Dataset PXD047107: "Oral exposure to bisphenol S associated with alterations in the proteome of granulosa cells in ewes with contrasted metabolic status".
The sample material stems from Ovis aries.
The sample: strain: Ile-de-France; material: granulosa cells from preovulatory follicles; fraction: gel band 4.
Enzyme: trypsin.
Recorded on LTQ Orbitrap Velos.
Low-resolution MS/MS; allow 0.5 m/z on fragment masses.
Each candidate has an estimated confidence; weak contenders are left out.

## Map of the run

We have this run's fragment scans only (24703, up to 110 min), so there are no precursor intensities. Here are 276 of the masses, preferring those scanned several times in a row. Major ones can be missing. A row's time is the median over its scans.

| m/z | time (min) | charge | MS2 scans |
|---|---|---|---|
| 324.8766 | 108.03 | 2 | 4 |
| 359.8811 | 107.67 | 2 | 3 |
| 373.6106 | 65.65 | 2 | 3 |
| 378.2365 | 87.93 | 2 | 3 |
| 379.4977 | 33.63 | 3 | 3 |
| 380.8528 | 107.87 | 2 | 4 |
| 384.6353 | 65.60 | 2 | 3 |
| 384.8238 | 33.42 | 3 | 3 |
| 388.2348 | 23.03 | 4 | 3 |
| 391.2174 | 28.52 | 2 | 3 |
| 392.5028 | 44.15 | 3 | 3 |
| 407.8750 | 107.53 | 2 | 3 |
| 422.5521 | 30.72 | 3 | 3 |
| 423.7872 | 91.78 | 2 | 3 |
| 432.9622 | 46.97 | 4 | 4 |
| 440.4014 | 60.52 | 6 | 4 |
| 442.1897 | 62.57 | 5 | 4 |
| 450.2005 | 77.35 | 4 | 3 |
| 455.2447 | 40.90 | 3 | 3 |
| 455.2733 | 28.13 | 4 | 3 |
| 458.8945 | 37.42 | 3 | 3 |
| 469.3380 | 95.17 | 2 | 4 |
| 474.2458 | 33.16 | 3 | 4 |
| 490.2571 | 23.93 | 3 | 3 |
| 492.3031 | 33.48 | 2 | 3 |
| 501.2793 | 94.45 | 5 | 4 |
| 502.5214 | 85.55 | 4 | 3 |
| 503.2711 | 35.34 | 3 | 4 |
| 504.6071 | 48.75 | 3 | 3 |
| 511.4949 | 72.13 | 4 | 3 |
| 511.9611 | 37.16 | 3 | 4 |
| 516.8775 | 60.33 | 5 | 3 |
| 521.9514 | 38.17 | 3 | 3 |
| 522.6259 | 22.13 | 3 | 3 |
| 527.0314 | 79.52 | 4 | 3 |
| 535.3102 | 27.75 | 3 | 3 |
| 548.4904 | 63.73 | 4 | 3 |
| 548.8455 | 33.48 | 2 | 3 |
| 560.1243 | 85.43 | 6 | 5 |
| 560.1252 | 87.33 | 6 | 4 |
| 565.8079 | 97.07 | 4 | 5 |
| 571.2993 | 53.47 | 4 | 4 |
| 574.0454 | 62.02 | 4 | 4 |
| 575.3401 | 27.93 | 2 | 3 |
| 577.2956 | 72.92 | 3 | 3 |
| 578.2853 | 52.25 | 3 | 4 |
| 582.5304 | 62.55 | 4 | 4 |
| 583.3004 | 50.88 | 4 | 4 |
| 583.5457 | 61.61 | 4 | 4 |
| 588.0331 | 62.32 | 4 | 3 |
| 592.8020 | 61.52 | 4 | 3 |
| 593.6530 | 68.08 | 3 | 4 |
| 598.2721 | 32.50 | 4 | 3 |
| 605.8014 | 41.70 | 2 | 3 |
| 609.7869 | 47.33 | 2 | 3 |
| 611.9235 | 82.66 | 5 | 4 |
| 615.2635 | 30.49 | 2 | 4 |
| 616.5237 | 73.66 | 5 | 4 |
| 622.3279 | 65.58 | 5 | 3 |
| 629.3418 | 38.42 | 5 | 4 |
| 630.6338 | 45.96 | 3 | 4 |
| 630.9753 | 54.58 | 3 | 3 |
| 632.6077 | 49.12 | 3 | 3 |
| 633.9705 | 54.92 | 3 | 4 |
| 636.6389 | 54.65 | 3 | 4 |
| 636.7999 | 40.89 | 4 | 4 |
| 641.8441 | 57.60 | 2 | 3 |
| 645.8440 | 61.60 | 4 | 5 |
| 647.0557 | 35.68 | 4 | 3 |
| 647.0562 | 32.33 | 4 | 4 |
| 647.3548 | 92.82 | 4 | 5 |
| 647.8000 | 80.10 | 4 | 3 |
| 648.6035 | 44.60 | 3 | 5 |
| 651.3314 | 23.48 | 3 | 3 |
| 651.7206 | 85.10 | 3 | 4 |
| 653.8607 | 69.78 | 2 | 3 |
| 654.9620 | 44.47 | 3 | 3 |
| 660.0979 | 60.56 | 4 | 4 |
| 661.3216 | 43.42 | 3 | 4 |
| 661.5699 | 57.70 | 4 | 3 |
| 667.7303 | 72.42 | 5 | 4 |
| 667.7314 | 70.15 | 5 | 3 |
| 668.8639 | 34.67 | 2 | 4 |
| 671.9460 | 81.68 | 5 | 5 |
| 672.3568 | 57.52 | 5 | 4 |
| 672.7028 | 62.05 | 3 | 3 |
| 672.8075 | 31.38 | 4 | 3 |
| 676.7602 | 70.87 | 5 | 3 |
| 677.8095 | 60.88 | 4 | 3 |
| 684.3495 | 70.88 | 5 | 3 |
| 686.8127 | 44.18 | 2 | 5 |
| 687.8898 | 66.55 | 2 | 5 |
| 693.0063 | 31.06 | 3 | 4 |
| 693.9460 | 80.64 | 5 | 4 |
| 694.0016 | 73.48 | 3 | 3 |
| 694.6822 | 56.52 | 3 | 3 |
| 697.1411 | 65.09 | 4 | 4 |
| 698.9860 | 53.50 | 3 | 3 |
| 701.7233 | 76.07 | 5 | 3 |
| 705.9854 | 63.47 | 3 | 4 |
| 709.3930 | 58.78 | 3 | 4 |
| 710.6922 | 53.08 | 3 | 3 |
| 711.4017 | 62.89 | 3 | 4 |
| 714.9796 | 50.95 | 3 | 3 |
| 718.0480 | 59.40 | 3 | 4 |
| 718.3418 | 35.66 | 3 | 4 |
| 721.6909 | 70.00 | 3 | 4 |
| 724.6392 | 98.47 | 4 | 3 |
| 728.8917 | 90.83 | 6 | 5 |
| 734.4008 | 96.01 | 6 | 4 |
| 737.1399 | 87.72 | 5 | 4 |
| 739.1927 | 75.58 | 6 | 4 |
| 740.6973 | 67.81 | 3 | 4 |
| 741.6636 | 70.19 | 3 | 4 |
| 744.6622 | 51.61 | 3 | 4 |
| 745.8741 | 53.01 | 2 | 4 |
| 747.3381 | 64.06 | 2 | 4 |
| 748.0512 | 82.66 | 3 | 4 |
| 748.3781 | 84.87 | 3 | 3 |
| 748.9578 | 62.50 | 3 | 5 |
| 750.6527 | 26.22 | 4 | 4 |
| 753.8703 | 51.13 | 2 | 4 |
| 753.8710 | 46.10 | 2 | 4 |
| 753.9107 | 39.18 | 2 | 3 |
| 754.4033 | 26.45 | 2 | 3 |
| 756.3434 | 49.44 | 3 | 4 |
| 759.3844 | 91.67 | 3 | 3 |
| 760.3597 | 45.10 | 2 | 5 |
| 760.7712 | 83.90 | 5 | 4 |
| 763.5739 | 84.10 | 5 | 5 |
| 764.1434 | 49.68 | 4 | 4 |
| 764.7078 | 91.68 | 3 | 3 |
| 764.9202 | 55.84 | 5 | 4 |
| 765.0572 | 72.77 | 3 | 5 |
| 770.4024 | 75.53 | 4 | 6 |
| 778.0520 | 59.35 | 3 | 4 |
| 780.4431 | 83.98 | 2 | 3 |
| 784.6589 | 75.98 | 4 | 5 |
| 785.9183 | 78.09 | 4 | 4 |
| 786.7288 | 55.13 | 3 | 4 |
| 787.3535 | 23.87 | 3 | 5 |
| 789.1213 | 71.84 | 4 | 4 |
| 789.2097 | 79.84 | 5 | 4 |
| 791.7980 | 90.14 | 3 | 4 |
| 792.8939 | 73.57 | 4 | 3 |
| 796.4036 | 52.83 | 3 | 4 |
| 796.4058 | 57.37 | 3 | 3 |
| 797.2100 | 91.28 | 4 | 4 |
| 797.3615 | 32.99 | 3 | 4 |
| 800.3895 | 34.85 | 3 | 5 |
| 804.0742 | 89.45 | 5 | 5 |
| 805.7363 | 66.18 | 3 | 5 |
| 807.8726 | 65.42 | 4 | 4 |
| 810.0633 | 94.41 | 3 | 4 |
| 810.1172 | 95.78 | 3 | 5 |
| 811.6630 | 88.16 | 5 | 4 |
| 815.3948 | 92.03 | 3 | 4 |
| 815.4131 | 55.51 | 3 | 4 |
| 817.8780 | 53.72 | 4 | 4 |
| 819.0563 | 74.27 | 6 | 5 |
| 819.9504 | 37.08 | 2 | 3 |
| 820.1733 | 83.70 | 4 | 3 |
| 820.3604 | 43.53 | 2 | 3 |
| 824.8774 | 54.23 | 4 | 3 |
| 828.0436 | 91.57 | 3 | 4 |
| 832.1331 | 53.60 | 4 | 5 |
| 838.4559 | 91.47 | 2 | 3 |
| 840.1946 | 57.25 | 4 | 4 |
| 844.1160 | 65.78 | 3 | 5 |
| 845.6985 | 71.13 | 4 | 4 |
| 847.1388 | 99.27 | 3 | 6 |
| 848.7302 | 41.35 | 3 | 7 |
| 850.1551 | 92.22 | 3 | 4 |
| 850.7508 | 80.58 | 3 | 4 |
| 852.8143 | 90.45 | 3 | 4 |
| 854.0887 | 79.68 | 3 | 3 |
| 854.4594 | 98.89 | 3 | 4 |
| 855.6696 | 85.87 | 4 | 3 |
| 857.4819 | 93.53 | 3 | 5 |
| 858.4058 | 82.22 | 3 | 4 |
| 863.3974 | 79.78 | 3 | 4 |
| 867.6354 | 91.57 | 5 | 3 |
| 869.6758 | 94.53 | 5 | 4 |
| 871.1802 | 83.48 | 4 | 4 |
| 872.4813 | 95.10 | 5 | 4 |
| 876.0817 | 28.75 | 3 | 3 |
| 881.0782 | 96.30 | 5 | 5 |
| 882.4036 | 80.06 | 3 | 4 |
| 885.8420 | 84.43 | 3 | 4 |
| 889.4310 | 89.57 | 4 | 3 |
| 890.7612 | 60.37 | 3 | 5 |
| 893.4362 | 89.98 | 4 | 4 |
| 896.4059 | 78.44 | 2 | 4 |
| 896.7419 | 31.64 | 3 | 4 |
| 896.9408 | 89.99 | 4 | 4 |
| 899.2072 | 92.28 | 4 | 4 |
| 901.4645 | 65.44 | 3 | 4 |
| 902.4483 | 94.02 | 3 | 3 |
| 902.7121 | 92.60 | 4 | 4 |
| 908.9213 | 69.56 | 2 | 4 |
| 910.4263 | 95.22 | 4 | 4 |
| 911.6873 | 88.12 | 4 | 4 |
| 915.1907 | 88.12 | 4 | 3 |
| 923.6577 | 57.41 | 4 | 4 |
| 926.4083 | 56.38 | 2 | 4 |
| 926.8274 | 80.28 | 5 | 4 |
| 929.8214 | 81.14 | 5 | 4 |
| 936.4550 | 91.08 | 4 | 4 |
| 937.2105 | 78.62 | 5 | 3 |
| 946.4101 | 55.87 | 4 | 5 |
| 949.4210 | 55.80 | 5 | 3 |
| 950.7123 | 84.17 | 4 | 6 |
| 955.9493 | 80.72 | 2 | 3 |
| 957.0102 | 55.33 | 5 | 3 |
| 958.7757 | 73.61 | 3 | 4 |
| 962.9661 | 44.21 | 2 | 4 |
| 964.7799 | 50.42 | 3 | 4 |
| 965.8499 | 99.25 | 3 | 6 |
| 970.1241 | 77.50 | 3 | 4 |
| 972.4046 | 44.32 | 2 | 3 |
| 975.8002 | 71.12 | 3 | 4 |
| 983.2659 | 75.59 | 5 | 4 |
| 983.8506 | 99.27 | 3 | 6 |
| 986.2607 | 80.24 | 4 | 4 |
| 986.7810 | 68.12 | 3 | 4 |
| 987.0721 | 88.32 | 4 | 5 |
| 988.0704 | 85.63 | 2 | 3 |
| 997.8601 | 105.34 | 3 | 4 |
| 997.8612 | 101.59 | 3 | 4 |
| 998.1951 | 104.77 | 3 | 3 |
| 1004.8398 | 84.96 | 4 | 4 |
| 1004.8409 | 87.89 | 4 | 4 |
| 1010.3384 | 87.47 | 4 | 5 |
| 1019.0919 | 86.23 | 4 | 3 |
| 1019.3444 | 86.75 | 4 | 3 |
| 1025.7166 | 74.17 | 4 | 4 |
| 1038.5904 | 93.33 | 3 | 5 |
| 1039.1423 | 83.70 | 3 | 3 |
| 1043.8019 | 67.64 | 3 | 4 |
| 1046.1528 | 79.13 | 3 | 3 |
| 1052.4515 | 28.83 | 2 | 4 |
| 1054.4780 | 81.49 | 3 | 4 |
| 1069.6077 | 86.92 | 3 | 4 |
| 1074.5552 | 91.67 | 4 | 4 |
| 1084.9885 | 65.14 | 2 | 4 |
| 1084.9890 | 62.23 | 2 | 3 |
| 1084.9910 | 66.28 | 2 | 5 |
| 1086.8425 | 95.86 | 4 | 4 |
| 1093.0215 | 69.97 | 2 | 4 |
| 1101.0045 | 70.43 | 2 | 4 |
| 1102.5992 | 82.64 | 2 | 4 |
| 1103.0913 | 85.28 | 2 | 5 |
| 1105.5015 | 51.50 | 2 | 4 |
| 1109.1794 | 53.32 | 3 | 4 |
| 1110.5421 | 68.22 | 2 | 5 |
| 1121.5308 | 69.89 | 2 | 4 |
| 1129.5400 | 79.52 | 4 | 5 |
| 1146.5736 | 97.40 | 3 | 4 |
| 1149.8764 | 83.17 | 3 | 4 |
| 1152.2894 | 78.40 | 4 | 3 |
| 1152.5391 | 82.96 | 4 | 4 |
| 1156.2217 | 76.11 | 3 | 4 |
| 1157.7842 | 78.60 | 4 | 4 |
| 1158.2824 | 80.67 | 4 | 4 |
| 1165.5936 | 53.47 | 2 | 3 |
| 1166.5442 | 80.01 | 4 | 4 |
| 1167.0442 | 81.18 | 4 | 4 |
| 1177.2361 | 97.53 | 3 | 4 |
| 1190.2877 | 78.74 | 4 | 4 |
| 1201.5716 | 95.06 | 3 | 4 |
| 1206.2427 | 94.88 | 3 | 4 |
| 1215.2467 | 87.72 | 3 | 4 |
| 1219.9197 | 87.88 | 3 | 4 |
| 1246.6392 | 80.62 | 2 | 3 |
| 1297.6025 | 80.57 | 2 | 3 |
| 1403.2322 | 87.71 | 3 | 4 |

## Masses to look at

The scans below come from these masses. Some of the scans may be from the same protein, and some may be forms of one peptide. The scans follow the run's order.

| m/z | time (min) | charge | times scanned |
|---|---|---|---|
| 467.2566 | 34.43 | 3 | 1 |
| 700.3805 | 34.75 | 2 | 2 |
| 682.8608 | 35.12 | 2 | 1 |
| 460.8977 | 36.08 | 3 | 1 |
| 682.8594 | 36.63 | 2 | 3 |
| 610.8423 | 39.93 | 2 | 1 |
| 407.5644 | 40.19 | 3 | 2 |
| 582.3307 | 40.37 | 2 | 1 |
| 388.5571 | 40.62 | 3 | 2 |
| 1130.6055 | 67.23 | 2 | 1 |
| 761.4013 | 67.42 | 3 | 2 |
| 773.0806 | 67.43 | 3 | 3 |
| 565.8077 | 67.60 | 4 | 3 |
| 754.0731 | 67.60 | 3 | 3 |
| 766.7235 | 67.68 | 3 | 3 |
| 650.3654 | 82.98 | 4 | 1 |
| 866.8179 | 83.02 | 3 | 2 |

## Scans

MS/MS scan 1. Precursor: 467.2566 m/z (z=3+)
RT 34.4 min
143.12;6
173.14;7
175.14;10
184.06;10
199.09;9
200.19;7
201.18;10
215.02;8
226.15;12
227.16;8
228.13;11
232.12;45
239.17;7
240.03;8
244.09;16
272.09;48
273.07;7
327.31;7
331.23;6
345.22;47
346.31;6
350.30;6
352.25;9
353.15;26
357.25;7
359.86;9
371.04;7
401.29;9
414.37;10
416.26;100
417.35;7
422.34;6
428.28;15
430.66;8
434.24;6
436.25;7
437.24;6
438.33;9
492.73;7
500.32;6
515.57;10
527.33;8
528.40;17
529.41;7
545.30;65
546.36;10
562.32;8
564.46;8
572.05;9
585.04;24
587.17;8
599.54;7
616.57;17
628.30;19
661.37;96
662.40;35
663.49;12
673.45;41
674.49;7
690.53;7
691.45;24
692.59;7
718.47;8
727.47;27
Proposed peptides:
- (+57.02)-VKVDEVGAEALGR (long shot, 25%)
- VKVDE(+57.02)VGAEALGR (long shot, 15%)
- VKVD(+57.02)EVGAEALGR (long shot, 15%)
- VK(+57.02)VDEVGAEALGR (long shot, 15%)
- none of these (long shot, 30%)
Peaks accounted for (top candidate): {"143.12": "b2++", "173.14": "y3++", "175.14": "y1", "232.12": "y2", "327.31": "y3-H2O", "345.22": "y3", "416.26": "y4", "417.35": "y4 iso1", "428.28": "b8++", "492.73": "b9++", "527.33": "y5-H2O", "528.40": "b10++", "545.30": "y5", "546.36": "y5 iso1", "585.04": "b11++", "628.30": "b5", "673.45": "y7", "674.49": "y7 iso1", "727.47": "b6"}

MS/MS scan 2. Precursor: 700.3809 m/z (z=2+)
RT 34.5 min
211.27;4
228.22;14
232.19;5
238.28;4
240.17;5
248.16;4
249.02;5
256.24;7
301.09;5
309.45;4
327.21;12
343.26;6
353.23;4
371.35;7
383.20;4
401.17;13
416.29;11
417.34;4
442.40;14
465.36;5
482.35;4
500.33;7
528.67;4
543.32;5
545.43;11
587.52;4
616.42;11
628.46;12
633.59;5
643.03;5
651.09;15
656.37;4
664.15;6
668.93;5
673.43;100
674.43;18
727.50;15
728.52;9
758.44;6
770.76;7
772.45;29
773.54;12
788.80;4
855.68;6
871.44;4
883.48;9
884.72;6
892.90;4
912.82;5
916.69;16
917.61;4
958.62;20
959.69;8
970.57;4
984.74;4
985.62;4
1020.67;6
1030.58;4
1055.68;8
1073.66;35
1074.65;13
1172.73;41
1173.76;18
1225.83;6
Proposed peptides:
- VKVDE(+57.02)VGAEALGR (very likely, 85%)
- VKVD(+57.02)EVGAEALGR (long shot, 5%)
Peaks accounted for (top candidate): {"211.27": "b2-NH3", "228.22": "b2", "232.19": "y2", "327.21": "b3", "416.29": "y4", "417.34": "y4 iso1", "442.40": "b4", "545.43": "y5", "616.42": "y6", "628.46": "b5", "651.09": "y12++", "656.37": "y7-NH3", "673.43": "y7", "674.43": "y7 iso1", "727.50": "b6", "728.52": "b6 iso1", "772.45": "y8", "773.54": "y8 iso1", "855.68": "b8", "958.62": "y9", "959.69": "y9 iso1", "984.74": "b9", "1073.66": "y10", "1074.65": "y10 iso1", "1172.73": "y11", "1173.76": "y11 iso1", "1225.83": "b12"}

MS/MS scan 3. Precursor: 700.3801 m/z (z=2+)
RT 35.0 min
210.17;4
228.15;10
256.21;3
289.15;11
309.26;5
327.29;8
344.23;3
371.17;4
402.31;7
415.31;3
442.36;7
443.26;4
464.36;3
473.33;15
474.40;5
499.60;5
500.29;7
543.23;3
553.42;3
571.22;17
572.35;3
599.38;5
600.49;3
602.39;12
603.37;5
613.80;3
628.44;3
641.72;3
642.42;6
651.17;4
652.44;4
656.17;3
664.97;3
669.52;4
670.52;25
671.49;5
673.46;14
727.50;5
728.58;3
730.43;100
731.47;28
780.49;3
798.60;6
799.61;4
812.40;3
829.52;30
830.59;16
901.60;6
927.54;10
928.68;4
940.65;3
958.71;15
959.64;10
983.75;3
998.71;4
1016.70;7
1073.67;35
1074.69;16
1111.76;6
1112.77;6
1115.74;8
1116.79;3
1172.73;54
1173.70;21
Proposed peptides: no reliable match

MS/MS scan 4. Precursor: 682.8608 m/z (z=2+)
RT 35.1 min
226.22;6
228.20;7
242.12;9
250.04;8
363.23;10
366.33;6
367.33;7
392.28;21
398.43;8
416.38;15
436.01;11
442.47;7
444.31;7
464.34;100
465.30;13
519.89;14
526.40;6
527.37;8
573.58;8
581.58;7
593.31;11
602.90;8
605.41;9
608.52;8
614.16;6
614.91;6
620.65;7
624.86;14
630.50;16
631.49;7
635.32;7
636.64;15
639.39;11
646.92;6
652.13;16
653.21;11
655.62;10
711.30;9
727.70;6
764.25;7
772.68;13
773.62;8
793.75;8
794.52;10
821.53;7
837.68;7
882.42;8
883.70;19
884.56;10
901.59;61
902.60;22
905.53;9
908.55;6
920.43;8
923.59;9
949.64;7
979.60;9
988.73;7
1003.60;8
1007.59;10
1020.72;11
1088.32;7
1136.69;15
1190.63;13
Against scan 2, the neutral mass is about 35.04 Da lighter. The peaks in common include scan 2's b2, y4 and y8. Moved by the same mass: scan 2's b5 to 593.31, b9 to 949.64, b12 to 1190.63.
Proposed peptides:
- VKVDEVGAEALGR and a sodium ion in place of a proton (+21.982 Da), position not fixed by the fragments (very likely, 90%)
Peaks accounted for: {"228.20": "b2", "398.43": "y4-H2O", "416.38": "y4", "464.34": "b4", "465.30": "b4 iso1", "519.89": "y10++", "527.37": "y5-H2O", "593.31": "b5", "772.68": "y8", "773.62": "y8 iso1", "901.59": "y9", "902.60": "y9 iso1", "949.64": "b9", "1003.60": "b10-NH3", "1020.72": "b10", "1190.63": "b12"}

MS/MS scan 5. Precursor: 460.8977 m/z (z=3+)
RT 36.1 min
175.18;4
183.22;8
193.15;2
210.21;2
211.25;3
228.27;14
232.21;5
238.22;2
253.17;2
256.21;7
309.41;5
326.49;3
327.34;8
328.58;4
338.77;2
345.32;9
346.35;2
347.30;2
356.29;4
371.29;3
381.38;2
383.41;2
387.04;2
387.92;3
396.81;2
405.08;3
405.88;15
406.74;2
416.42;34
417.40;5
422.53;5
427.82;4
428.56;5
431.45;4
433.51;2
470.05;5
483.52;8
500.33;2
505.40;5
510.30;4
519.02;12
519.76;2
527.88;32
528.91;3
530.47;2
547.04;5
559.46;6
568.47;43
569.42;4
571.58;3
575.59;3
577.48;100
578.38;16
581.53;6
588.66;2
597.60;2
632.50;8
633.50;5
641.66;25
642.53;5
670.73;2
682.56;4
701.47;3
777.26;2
Relative to scan 2, this peptide measures about 19.08 Da lighter. Shared peaks include that scan's b2, y2 and y4. Shifted by that mass, divided by the ion's charge: scan 2's y12++ to 641.66.
Proposed peptides:
- VKVDEVGAEALGR plus a calcium ion in place of two protons (+37.947 Da), site not determined (very likely, 90%)
Peaks accounted for: {"175.18": "y1", "210.21": "b2-H2O", "211.25": "b2-NH3", "228.27": "b2", "232.21": "y2", "345.32": "y3", "405.88": "y8++", "416.42": "y4", "417.40": "y4 iso1", "483.52": "b9++", "519.02": "b10++ or y10-H2O++", "527.88": "y10++", "568.47": "y11-H2O++", "577.48": "y11++", "641.66": "y12++"}

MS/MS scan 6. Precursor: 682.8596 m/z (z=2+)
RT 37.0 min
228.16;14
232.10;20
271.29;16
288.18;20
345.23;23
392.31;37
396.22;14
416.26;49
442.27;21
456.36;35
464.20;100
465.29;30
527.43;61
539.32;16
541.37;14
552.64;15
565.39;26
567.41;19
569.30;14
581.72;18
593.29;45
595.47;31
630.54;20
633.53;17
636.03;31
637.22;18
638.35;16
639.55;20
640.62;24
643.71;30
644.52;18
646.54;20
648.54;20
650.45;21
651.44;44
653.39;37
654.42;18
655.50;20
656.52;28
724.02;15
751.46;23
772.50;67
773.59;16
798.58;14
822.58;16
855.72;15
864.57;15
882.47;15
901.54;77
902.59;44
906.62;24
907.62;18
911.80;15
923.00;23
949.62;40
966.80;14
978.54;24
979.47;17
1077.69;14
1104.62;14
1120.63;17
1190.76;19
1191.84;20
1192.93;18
Same precursor as scan 4, but 2 min later. A modification may sit on another residue here, which would move the fragments between the two sites. Recurring here: scan 4's b2, b9, b12 and y4.
Proposed peptides:
- VKVDEVGAEALGR and a sodium ion in place of a proton (+21.982 Da), position not fixed by the fragments (very likely, 90%)
Peaks accounted for: {"228.16": "b2", "232.10": "y2", "345.23": "y3", "416.26": "y4", "442.27": "b4", "567.41": "y5", "569.30": "y11++", "633.53": "y12++", "653.39": "b6-NH3", "654.42": "b6-NH3 iso1", "798.58": "b8", "949.62": "b9", "1190.76": "b12"}

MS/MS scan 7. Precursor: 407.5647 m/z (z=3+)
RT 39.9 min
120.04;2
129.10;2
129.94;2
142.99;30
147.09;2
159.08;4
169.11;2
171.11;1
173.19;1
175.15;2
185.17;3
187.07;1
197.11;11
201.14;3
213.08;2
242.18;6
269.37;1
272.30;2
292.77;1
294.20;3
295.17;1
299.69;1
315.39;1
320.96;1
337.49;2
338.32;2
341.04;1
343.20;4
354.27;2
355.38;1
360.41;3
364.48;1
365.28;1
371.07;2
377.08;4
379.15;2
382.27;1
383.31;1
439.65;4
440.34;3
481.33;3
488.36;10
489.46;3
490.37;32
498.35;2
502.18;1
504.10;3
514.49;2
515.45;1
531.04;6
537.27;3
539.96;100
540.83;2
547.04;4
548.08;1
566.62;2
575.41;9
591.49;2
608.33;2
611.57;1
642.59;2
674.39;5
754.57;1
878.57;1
Proposed peptides:
- AAVTGFWGK(+57.02)VK (likely, 70%)
- none of these (long shot, 30%)
Peaks accounted for: {"120.04": "immonium F", "142.99": "b2", "159.08": "immonium W", "242.18": "b3", "343.20": "b4", "439.65": "y7++", "481.33": "y8-H2O++", "488.36": "y4", "489.46": "y4 iso1", "490.37": "y8++", "539.96": "y9++", "575.41": "y10++", "674.39": "y5"}

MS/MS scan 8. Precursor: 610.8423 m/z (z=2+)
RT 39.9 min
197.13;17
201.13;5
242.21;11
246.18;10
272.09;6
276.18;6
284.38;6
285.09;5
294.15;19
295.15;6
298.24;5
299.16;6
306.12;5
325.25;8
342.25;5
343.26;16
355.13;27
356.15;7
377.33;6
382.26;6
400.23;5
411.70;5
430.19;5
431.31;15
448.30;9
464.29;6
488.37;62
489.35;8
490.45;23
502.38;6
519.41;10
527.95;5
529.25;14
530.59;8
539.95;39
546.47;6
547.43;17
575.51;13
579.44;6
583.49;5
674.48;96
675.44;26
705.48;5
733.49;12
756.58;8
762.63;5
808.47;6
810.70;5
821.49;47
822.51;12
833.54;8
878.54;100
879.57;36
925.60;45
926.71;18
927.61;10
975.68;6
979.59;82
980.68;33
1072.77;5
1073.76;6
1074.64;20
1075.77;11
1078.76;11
Proposed peptides:
- AAVTGFWGK(+57.02)VK (likely, 75%)
- none of these (long shot, 25%)
Peaks accounted for: {"242.21": "b3", "246.18": "y2", "325.25": "b4-H2O", "343.26": "b4", "382.26": "b5-H2O", "400.23": "b5", "431.31": "y3", "488.37": "y4", "489.35": "y4 iso1", "490.45": "y8++", "529.25": "b6-H2O", "539.95": "y9++", "547.43": "b6", "575.51": "y10++", "674.48": "y5", "675.44": "y5 iso1", "705.48": "a7", "733.49": "b7", "821.49": "y6", "822.51": "y6 iso1", "878.54": "y7", "879.57": "y7 iso1", "975.68": "b9", "979.59": "y8", "980.68": "y8 iso1", "1074.64": "b10", "1075.77": "b10 iso1", "1078.76": "y9"}

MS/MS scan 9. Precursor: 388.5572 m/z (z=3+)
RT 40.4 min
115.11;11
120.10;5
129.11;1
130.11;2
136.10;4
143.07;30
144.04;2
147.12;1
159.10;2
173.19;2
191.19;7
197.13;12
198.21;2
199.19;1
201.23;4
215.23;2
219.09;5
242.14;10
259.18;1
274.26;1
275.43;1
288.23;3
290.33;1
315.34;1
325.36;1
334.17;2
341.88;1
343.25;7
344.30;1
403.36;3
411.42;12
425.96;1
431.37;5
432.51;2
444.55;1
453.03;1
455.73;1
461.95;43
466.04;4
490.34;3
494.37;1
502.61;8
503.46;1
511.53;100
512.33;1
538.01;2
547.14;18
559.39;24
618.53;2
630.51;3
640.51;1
Proposed peptides:
- AAVTGFWGKVK (near certain, 99%)
Peaks accounted for: {"115.11": "a2", "120.10": "immonium F", "143.07": "b2", "242.14": "b3", "343.25": "b4", "411.42": "y7++", "431.37": "y4", "461.95": "y8++", "502.61": "y9-H2O++ or y9-NH3++", "511.53": "y9++", "547.14": "b6 or y10++"}

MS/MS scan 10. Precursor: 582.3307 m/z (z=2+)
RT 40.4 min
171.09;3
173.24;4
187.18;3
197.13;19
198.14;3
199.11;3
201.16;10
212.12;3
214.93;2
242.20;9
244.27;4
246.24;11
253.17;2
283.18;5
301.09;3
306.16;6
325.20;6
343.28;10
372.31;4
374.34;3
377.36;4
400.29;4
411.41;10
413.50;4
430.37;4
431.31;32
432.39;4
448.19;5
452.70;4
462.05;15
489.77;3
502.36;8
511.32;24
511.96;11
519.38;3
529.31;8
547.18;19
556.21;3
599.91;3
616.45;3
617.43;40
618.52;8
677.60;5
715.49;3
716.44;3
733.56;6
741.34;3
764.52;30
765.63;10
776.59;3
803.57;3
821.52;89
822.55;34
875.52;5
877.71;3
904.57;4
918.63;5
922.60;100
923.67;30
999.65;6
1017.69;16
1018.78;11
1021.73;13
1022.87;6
The same neutral mass as scan 9, in a different charge state and at about the same time. Shared peaks include scan 9's b3, b4, y4, y7++, y8++ and y9++.
Proposed peptides:
- AAVTGFWGKVK (near certain, 99%)
Peaks accounted for: {"242.20": "b3", "246.24": "y2", "325.20": "b4-H2O", "343.28": "b4", "372.31": "a5", "374.34": "y3", "400.29": "b5", "411.41": "y7++", "431.31": "y4", "432.39": "y4 iso1", "462.05": "y8++", "502.36": "y9-H2O++", "511.32": "y9++", "519.38": "a6", "529.31": "b6-H2O", "547.18": "y10++ or b6", "617.43": "y5", "618.52": "y5 iso1", "715.49": "b7-H2O", "733.56": "b7", "764.52": "y6", "765.63": "y6 iso1", "821.52": "y7", "822.55": "y7 iso1", "904.57": "y8-H2O", "918.63": "b9", "922.60": "y8", "923.67": "y8 iso1", "999.65": "b10-H2O", "1017.69": "b10", "1018.78": "b10 iso1", "1021.73": "y9", "1022.87": "y9 iso1"}

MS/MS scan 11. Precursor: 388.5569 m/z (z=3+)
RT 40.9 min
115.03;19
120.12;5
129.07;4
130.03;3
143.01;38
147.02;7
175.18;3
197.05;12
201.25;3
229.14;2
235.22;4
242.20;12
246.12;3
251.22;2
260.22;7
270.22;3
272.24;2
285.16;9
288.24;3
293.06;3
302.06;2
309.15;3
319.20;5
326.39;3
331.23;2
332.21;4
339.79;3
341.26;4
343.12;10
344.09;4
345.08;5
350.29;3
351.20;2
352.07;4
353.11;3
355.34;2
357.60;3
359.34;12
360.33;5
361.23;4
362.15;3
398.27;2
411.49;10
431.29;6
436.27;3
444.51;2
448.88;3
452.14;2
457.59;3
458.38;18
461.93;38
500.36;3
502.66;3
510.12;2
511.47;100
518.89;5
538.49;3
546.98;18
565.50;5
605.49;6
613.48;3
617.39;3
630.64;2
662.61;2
The same precursor as scan 9. The peaks in common include that scan's b2, b3, b4, y4, y7++, y8++ and y9++.
Proposed peptides:
- AAVTGFWGKVK (near certain, 99%)
Peaks accounted for: {"115.03": "a2", "120.12": "immonium F", "143.01": "b2", "147.02": "y1", "242.20": "b3", "246.12": "y2", "309.15": "y5++", "343.12": "b4", "411.49": "y7++", "431.29": "y4", "461.93": "y8++", "511.47": "y9++", "546.98": "y10++", "617.39": "y5"}

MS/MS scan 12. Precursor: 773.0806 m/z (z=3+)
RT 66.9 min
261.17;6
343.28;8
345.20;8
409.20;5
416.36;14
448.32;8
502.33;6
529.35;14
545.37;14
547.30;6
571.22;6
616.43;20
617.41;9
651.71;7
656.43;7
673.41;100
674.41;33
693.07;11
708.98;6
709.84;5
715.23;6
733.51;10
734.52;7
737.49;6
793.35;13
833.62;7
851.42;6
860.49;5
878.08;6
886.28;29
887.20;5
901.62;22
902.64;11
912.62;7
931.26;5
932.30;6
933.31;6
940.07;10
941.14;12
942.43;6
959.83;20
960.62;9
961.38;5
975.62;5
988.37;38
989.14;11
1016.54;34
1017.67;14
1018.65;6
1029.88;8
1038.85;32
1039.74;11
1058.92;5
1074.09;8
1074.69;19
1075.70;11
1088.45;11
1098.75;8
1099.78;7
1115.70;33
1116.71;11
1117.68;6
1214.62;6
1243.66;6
Relative to scan 2, this peptide measures about 917.47 Da heavier. Shared peaks include that scan's y4, y5, y6 and y7.
Proposed peptides:
- AAVTGFWGK(+57.02)VKVDEVGAEALGR (likely, 65%)
- AAVTGFWGKVK(+57.02)VDEVGAEALGR (long shot, 5%)
- none of these (long shot, 30%)
Peaks accounted for (top candidate): {"343.28": "b4", "345.20": "y3", "416.36": "y4", "529.35": "b6-H2O or y15+++", "545.37": "y5", "547.30": "b6", "616.43": "y6", "617.41": "y6 iso1", "656.43": "y7-NH3", "673.41": "y7", "674.41": "y7 iso1", "693.07": "y19+++", "708.98": "b13++", "733.51": "b7", "793.35": "y15++", "886.28": "y16++", "901.62": "y9", "902.64": "y9 iso1", "959.83": "y17++", "975.62": "b9", "988.37": "y18++", "1016.54": "y10", "1017.67": "y10 iso1", "1038.85": "y19++", "1074.69": "b10", "1075.70": "b10 iso1", "1088.45": "y20++", "1115.70": "y11", "1116.71": "y11 iso1", "1243.66": "y12"}

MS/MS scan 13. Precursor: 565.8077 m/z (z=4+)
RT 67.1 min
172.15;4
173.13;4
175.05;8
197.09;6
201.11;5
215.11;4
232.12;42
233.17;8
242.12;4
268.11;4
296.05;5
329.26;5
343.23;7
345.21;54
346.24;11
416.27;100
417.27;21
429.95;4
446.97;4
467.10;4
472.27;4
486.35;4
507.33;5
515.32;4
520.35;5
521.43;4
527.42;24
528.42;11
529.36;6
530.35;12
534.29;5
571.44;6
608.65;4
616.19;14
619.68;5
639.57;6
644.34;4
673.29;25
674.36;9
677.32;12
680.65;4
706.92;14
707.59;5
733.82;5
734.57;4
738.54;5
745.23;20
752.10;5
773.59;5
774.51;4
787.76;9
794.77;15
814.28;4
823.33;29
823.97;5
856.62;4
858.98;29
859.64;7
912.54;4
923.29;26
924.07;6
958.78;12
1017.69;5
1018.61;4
Compared with scan 2, this peptide measures about 860.45 Da heavier. Recurring here: that scan's y2, y4, y6 and y7.
Proposed peptides:
- AAVTGFWGKVKVDEVGAEALGR (near certain, 99%)
Peaks accounted for: {"175.05": "y1", "215.11": "y2-NH3", "232.12": "y2", "242.12": "b3", "343.23": "b4", "345.21": "y3", "416.27": "y4", "417.27": "y4 iso1", "616.19": "y6", "673.29": "y7", "674.36": "y7 iso1", "677.32": "b20+++", "706.92": "y20+++", "745.23": "b14++", "794.77": "b15++", "823.33": "b16++", "923.29": "b18++", "958.78": "b19++"}

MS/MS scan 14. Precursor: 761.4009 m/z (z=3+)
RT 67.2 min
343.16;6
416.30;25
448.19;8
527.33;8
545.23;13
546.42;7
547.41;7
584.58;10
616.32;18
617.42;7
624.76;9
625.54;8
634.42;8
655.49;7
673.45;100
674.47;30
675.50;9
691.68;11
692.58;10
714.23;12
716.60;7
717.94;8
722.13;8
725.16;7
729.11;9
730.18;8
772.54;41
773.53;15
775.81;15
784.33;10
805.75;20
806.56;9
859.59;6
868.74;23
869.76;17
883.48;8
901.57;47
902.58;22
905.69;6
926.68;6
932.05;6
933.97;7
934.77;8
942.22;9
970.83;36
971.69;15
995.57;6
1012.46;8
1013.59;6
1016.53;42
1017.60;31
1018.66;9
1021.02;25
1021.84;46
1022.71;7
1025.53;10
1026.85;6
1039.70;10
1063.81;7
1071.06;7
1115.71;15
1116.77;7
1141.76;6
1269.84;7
Proposed peptides: unknown

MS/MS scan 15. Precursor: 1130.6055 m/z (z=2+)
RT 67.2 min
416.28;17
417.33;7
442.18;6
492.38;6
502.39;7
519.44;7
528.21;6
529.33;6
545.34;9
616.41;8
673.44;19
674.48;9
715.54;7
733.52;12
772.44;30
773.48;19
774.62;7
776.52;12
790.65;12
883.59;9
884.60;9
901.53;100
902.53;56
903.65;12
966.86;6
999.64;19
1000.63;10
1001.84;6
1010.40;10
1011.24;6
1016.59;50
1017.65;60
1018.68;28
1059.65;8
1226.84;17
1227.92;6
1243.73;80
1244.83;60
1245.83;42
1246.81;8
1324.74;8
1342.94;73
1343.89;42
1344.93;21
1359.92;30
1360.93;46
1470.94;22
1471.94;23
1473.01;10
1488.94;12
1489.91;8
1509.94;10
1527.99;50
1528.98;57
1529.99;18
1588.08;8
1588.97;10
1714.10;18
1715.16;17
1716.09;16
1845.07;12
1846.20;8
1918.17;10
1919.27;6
The same neutral mass as scan 13, at another charge and at about the same time. The peaks in common include that scan's y4, y6 and y7.
Proposed peptides:
- AAVTGFWGKVKVDEVGAEALGR (near certain, 99%)
Peaks accounted for: {"416.28": "y4", "519.44": "a6", "529.33": "b6-H2O", "545.34": "y5", "616.41": "y6", "673.44": "y7", "674.48": "y7 iso1", "715.54": "b7-H2O", "733.52": "b7", "772.44": "b8-H2O or y8", "790.65": "b8", "883.59": "y9-H2O", "901.53": "y9", "902.53": "y9 iso1", "999.64": "b10-H2O", "1010.40": "y19++", "1016.59": "y10", "1017.65": "b10", "1018.68": "b10 iso1", "1059.65": "y20++", "1226.84": "b12-H2O", "1243.73": "y12", "1324.74": "y13-H2O", "1342.94": "y13", "1343.89": "y13 iso1", "1359.92": "b13", "1470.94": "y14", "1471.94": "b14-NH3", "1473.01": "b14-NH3 iso1", "1488.94": "b14", "1489.91": "b14 iso1", "1509.94": "y15-H2O", "1527.99": "y15", "1528.98": "y15 iso1", "1588.08": "b15", "1588.97": "b15 iso1", "1714.10": "y16", "1715.16": "y16 iso1", "1845.07": "b18", "1846.20": "b18 iso1", "1918.17": "y18", "1919.27": "y18 iso1"}

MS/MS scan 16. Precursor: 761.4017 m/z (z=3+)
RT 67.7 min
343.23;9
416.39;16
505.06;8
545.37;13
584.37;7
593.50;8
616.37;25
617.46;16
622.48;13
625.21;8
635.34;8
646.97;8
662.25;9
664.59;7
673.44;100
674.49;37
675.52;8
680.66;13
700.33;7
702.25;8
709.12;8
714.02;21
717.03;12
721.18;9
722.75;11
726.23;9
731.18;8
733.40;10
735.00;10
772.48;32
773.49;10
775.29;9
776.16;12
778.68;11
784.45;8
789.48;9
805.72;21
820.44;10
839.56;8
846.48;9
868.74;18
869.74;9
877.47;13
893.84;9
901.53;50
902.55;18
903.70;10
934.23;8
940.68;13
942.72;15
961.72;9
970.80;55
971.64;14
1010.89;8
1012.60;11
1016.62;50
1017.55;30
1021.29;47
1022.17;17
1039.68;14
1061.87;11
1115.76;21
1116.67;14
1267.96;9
Proposed peptides: unknown

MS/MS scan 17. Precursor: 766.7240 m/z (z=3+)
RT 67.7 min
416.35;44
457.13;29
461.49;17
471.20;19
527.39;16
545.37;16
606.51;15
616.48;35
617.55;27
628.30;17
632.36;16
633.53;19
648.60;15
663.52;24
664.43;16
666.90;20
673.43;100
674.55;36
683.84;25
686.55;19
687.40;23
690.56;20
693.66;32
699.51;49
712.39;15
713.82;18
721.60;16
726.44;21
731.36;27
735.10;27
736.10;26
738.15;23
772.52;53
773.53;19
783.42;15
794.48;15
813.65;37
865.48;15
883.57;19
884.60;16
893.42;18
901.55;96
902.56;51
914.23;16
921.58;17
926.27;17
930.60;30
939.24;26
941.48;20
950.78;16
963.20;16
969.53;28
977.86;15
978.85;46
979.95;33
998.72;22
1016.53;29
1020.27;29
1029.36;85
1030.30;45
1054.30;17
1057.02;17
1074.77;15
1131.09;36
Proposed peptides: unidentified

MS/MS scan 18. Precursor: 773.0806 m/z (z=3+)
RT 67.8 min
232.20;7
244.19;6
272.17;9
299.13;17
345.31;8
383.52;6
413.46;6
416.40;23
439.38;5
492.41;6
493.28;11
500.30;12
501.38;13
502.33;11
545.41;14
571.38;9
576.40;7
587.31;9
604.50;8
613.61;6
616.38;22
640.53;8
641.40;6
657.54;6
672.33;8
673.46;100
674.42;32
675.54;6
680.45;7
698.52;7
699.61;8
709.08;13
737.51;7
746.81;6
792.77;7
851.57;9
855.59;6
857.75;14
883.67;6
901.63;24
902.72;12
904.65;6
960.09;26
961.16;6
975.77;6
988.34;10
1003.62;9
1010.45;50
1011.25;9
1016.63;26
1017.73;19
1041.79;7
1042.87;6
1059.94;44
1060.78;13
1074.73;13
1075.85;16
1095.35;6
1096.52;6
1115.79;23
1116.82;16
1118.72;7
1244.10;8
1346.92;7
Compared with scan 13, the neutral mass is about 57.02 Da heavier. Recurring here: scan 13's y2, y3, y4, y6 and y7. Moved by the same mass, divided by the ion's charge: that scan's b16++ to 851.57.
Proposed peptides:
- (+57.02)-AAVTGFWGKVKVDEVGAEALGR (very likely, 85%)
- none of these (long shot, 15%)
Peaks accounted for: {"232.20": "y2", "345.31": "y3", "416.40": "y4", "439.38": "b5-H2O", "545.41": "y5", "576.40": "a6", "604.50": "b6", "613.61": "y12-H2O++", "616.38": "y6", "673.46": "y7", "674.42": "y7 iso1", "709.08": "b13++", "851.57": "b16++", "857.75": "y16++", "883.67": "y9-H2O", "901.63": "y9", "902.72": "y9 iso1", "1010.45": "y19++", "1016.63": "y10", "1017.73": "y10 iso1", "1059.94": "y20++", "1074.73": "b10", "1095.35": "y21++", "1115.79": "y11", "1116.82": "y11 iso1"}

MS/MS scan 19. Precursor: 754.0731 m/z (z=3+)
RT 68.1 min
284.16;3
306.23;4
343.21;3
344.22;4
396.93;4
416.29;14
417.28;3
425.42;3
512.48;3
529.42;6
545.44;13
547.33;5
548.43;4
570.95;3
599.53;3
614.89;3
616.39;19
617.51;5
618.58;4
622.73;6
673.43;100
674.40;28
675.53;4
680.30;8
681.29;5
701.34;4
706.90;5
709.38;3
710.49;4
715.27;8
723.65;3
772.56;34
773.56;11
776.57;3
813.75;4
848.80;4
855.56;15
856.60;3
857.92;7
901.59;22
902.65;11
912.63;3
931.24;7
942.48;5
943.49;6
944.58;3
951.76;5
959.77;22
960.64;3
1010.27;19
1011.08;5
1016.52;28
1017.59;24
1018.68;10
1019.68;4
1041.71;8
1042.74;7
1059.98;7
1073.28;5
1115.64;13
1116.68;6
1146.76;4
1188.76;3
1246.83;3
The same neutral mass as scan 15, in a different charge state. Shared peaks include that scan's y4, y5, y6, y7, y9, y10 and y19++.
Proposed peptides:
- AAVTGFWGKVKVDEVGAEALGR (near certain, 99%)
Peaks accounted for: {"343.21": "b4", "416.29": "y4", "417.28": "y4 iso1", "529.42": "b6-H2O", "545.44": "y5", "547.33": "b6", "616.39": "y6", "617.51": "y6 iso1", "673.43": "y7", "674.40": "y7 iso1", "680.30": "b13++", "772.56": "y8", "773.56": "y8 iso1", "901.59": "y9", "902.65": "y9 iso1", "931.24": "y17++", "959.77": "y18++", "1010.27": "y19++", "1016.52": "y10", "1115.64": "y11", "1116.68": "y11 iso1"}

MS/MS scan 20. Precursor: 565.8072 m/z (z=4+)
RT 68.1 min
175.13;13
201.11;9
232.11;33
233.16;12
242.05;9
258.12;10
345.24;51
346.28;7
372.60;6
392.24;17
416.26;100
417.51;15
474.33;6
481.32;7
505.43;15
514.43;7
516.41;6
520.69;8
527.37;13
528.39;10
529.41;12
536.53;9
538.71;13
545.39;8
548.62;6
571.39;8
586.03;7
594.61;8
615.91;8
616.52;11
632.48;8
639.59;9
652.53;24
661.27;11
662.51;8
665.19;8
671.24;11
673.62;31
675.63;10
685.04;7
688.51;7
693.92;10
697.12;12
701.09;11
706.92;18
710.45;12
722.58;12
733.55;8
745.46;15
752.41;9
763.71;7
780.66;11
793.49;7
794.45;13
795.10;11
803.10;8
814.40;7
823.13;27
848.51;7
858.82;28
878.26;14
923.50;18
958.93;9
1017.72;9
The same precursor as scan 13. Recurring here: that scan's b3, b15++, b16++, y1, y2, y3, y4 and y20+++.
Proposed peptides:
- AAVTGFWGKVKVDEVGAEALGR (near certain, 99%)
Peaks accounted for: {"175.13": "y1", "232.11": "y2", "242.05": "b3", "345.24": "y3", "416.26": "y4", "545.39": "y5", "673.62": "y19+++ or y7", "706.92": "y20+++", "794.45": "b15++", "823.13": "b16++", "848.51": "y16-H2O++", "858.82": "b17++"}

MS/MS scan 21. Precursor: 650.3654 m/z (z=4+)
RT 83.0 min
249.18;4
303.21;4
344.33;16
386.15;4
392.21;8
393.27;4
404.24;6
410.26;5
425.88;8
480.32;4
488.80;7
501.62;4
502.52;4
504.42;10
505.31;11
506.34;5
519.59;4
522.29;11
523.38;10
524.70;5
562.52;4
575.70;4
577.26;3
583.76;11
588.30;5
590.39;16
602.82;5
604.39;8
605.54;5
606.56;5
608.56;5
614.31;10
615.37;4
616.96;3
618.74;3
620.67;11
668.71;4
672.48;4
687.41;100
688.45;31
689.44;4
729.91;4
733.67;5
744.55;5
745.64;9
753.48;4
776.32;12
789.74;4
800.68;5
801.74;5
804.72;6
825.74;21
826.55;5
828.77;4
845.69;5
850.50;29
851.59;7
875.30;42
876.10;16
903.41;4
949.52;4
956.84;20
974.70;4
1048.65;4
Proposed peptides:
- VKVDEVGAEALGRLLVVYPWTQR (very likely, 90%)
Peaks accounted for: {"303.21": "y2", "344.33": "y5++", "404.24": "y3", "425.88": "y6++", "583.76": "b17+++", "590.39": "y4", "687.41": "y5", "688.45": "y5 iso1", "744.55": "y12++", "776.32": "b15++", "825.74": "b16++", "850.50": "y6", "851.59": "y6 iso1", "875.30": "b17++", "949.52": "y7", "956.84": "b18++", "1048.65": "y8"}

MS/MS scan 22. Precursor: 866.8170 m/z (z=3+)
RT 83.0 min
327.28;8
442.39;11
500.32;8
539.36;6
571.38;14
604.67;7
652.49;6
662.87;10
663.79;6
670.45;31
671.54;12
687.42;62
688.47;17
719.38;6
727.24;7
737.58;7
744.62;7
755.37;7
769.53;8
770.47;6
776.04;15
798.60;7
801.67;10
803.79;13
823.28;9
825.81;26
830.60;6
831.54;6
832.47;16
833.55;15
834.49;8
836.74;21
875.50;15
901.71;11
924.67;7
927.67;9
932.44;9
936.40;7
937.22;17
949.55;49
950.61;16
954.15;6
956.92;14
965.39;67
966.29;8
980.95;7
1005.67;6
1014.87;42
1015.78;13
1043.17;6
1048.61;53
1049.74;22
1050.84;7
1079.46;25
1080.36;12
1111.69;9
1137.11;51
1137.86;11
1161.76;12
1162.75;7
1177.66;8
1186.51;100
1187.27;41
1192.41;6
Same neutral mass as scan 21, in a different charge state and at about the same time. Shared peaks include scan 21's b15++, b16++, b17++, y5, y7, y8 and y12++.
Proposed peptides:
- VKVDEVGAEALGRLLVVYPWTQR (near certain, 99%)
Peaks accounted for: {"327.28": "b3", "442.39": "b4", "571.38": "b5", "652.49": "b6-H2O", "662.87": "b13++", "670.45": "b6", "671.54": "b6 iso1", "687.42": "y5", "688.47": "y5 iso1", "719.38": "b14++", "744.62": "y12++", "776.04": "b15++", "798.60": "b8", "825.81": "b16++", "832.47": "y6-H2O", "836.74": "y14++", "875.50": "b17++", "927.67": "b9 or y16-H2O++", "932.44": "y7-NH3", "949.55": "y7", "950.61": "y7 iso1", "965.39": "y17++", "1014.87": "y18++", "1048.61": "y8", "1049.74": "y8 iso1", "1079.46": "y19++", "1111.69": "b11", "1137.11": "y20++", "1161.76": "y9", "1162.75": "y9 iso1", "1186.51": "y21++"}

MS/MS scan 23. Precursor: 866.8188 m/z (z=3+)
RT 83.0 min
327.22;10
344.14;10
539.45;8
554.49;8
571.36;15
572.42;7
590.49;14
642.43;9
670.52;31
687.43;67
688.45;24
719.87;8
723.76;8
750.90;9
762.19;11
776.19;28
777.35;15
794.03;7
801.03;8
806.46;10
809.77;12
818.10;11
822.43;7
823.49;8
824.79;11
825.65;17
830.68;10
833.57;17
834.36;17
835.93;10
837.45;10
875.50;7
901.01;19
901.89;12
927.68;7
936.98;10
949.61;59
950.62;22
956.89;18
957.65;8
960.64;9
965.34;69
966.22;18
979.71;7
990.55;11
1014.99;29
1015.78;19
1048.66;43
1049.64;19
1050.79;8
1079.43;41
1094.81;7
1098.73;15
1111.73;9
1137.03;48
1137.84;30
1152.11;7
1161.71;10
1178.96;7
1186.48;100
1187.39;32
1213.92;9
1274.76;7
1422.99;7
Same neutral mass as scan 21, in a different charge state and at about the same time. Recurring here: scan 21's b15++, b16++, b18++, y4, y5, y7 and y8.
Proposed peptides:
- VKVDEVGAEALGRLLVVYPWTQR (near certain, 99%)
Peaks accounted for: {"571.36": "b5", "590.49": "y4", "642.43": "a6", "670.52": "b6 or b19+++", "687.43": "y5", "688.45": "y5 iso1", "719.87": "y19+++ or b14++", "776.19": "b15++", "801.03": "y13++", "825.65": "b16++", "901.01": "y15++", "936.98": "y16++", "949.61": "y7", "950.62": "y7 iso1", "956.89": "b18++", "965.34": "y17++", "1014.99": "y18++", "1048.66": "y8", "1049.64": "y8 iso1", "1079.43": "y19++", "1111.73": "b11", "1137.03": "y20++", "1161.71": "y9", "1186.48": "y21++", "1274.76": "y10"}

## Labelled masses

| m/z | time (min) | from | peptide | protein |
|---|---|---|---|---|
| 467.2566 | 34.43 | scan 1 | (+57.02)-VKVDEVGAEALGR (only a guess) | HBB (or a close relative), if the peptide is right |
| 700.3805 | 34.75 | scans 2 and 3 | VKVDE(+57.02)VGAEALGR (site uncertain) | HBB (or a close relative) |
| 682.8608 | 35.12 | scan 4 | VKVDEVGAEALGR with a sodium ion in place of a proton (+21.982 Da); the site is not settled | HBB (or a close relative) |
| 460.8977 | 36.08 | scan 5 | VKVDEVGAEALGR + a calcium ion in place of two protons (+37.947 Da) (site open) | HBB (or a close relative) |
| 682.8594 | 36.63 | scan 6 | VKVDEVGAEALGR plus a sodium ion in place of a proton (+21.982 Da), site not determined | HBB (or a close relative) |
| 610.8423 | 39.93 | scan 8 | AAVTGFWGK(+57.02)VK (uncertain) | HBB (or a close relative), if the peptide is right |
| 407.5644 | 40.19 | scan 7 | AAVTGFWGK(+57.02)VK (uncertain) | HBB (or a close relative), if the peptide is right |
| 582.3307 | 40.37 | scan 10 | AAVTGFWGKVK | HBB (or a close relative) |
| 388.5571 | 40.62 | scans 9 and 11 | AAVTGFWGKVK | HBB (or a close relative) |
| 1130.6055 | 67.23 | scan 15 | AAVTGFWGKVKVDEVGAEALGR | HBB (or a close relative) |
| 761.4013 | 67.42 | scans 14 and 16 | not assigned | - |
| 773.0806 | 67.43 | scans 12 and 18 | (+57.02)-AAVTGFWGKVKVDEVGAEALGR | HBB (or a close relative) |
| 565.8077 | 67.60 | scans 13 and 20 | AAVTGFWGKVKVDEVGAEALGR | HBB (or a close relative) |
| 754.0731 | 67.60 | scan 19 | AAVTGFWGKVKVDEVGAEALGR | HBB (or a close relative) |
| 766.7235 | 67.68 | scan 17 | not assigned | - |
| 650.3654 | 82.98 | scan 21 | VKVDEVGAEALGRLLVVYPWTQR | HBB (or a close relative) |
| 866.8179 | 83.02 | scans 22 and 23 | VKVDEVGAEALGRLLVVYPWTQR | HBB (or a close relative) |

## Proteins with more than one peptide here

- Scans 2, 4, 5, 6, 9, 10, 11, 13, 15, 18, 19, 20, 21, 22 and 23: 4 peptides of Hemoglobin subunit beta (HBB, P02075). These scans cover residues 8-39 of its 145 residues. 2 of the peptides could also come from a close relative. Scans 1, 7, 8 and 12 may belong here too.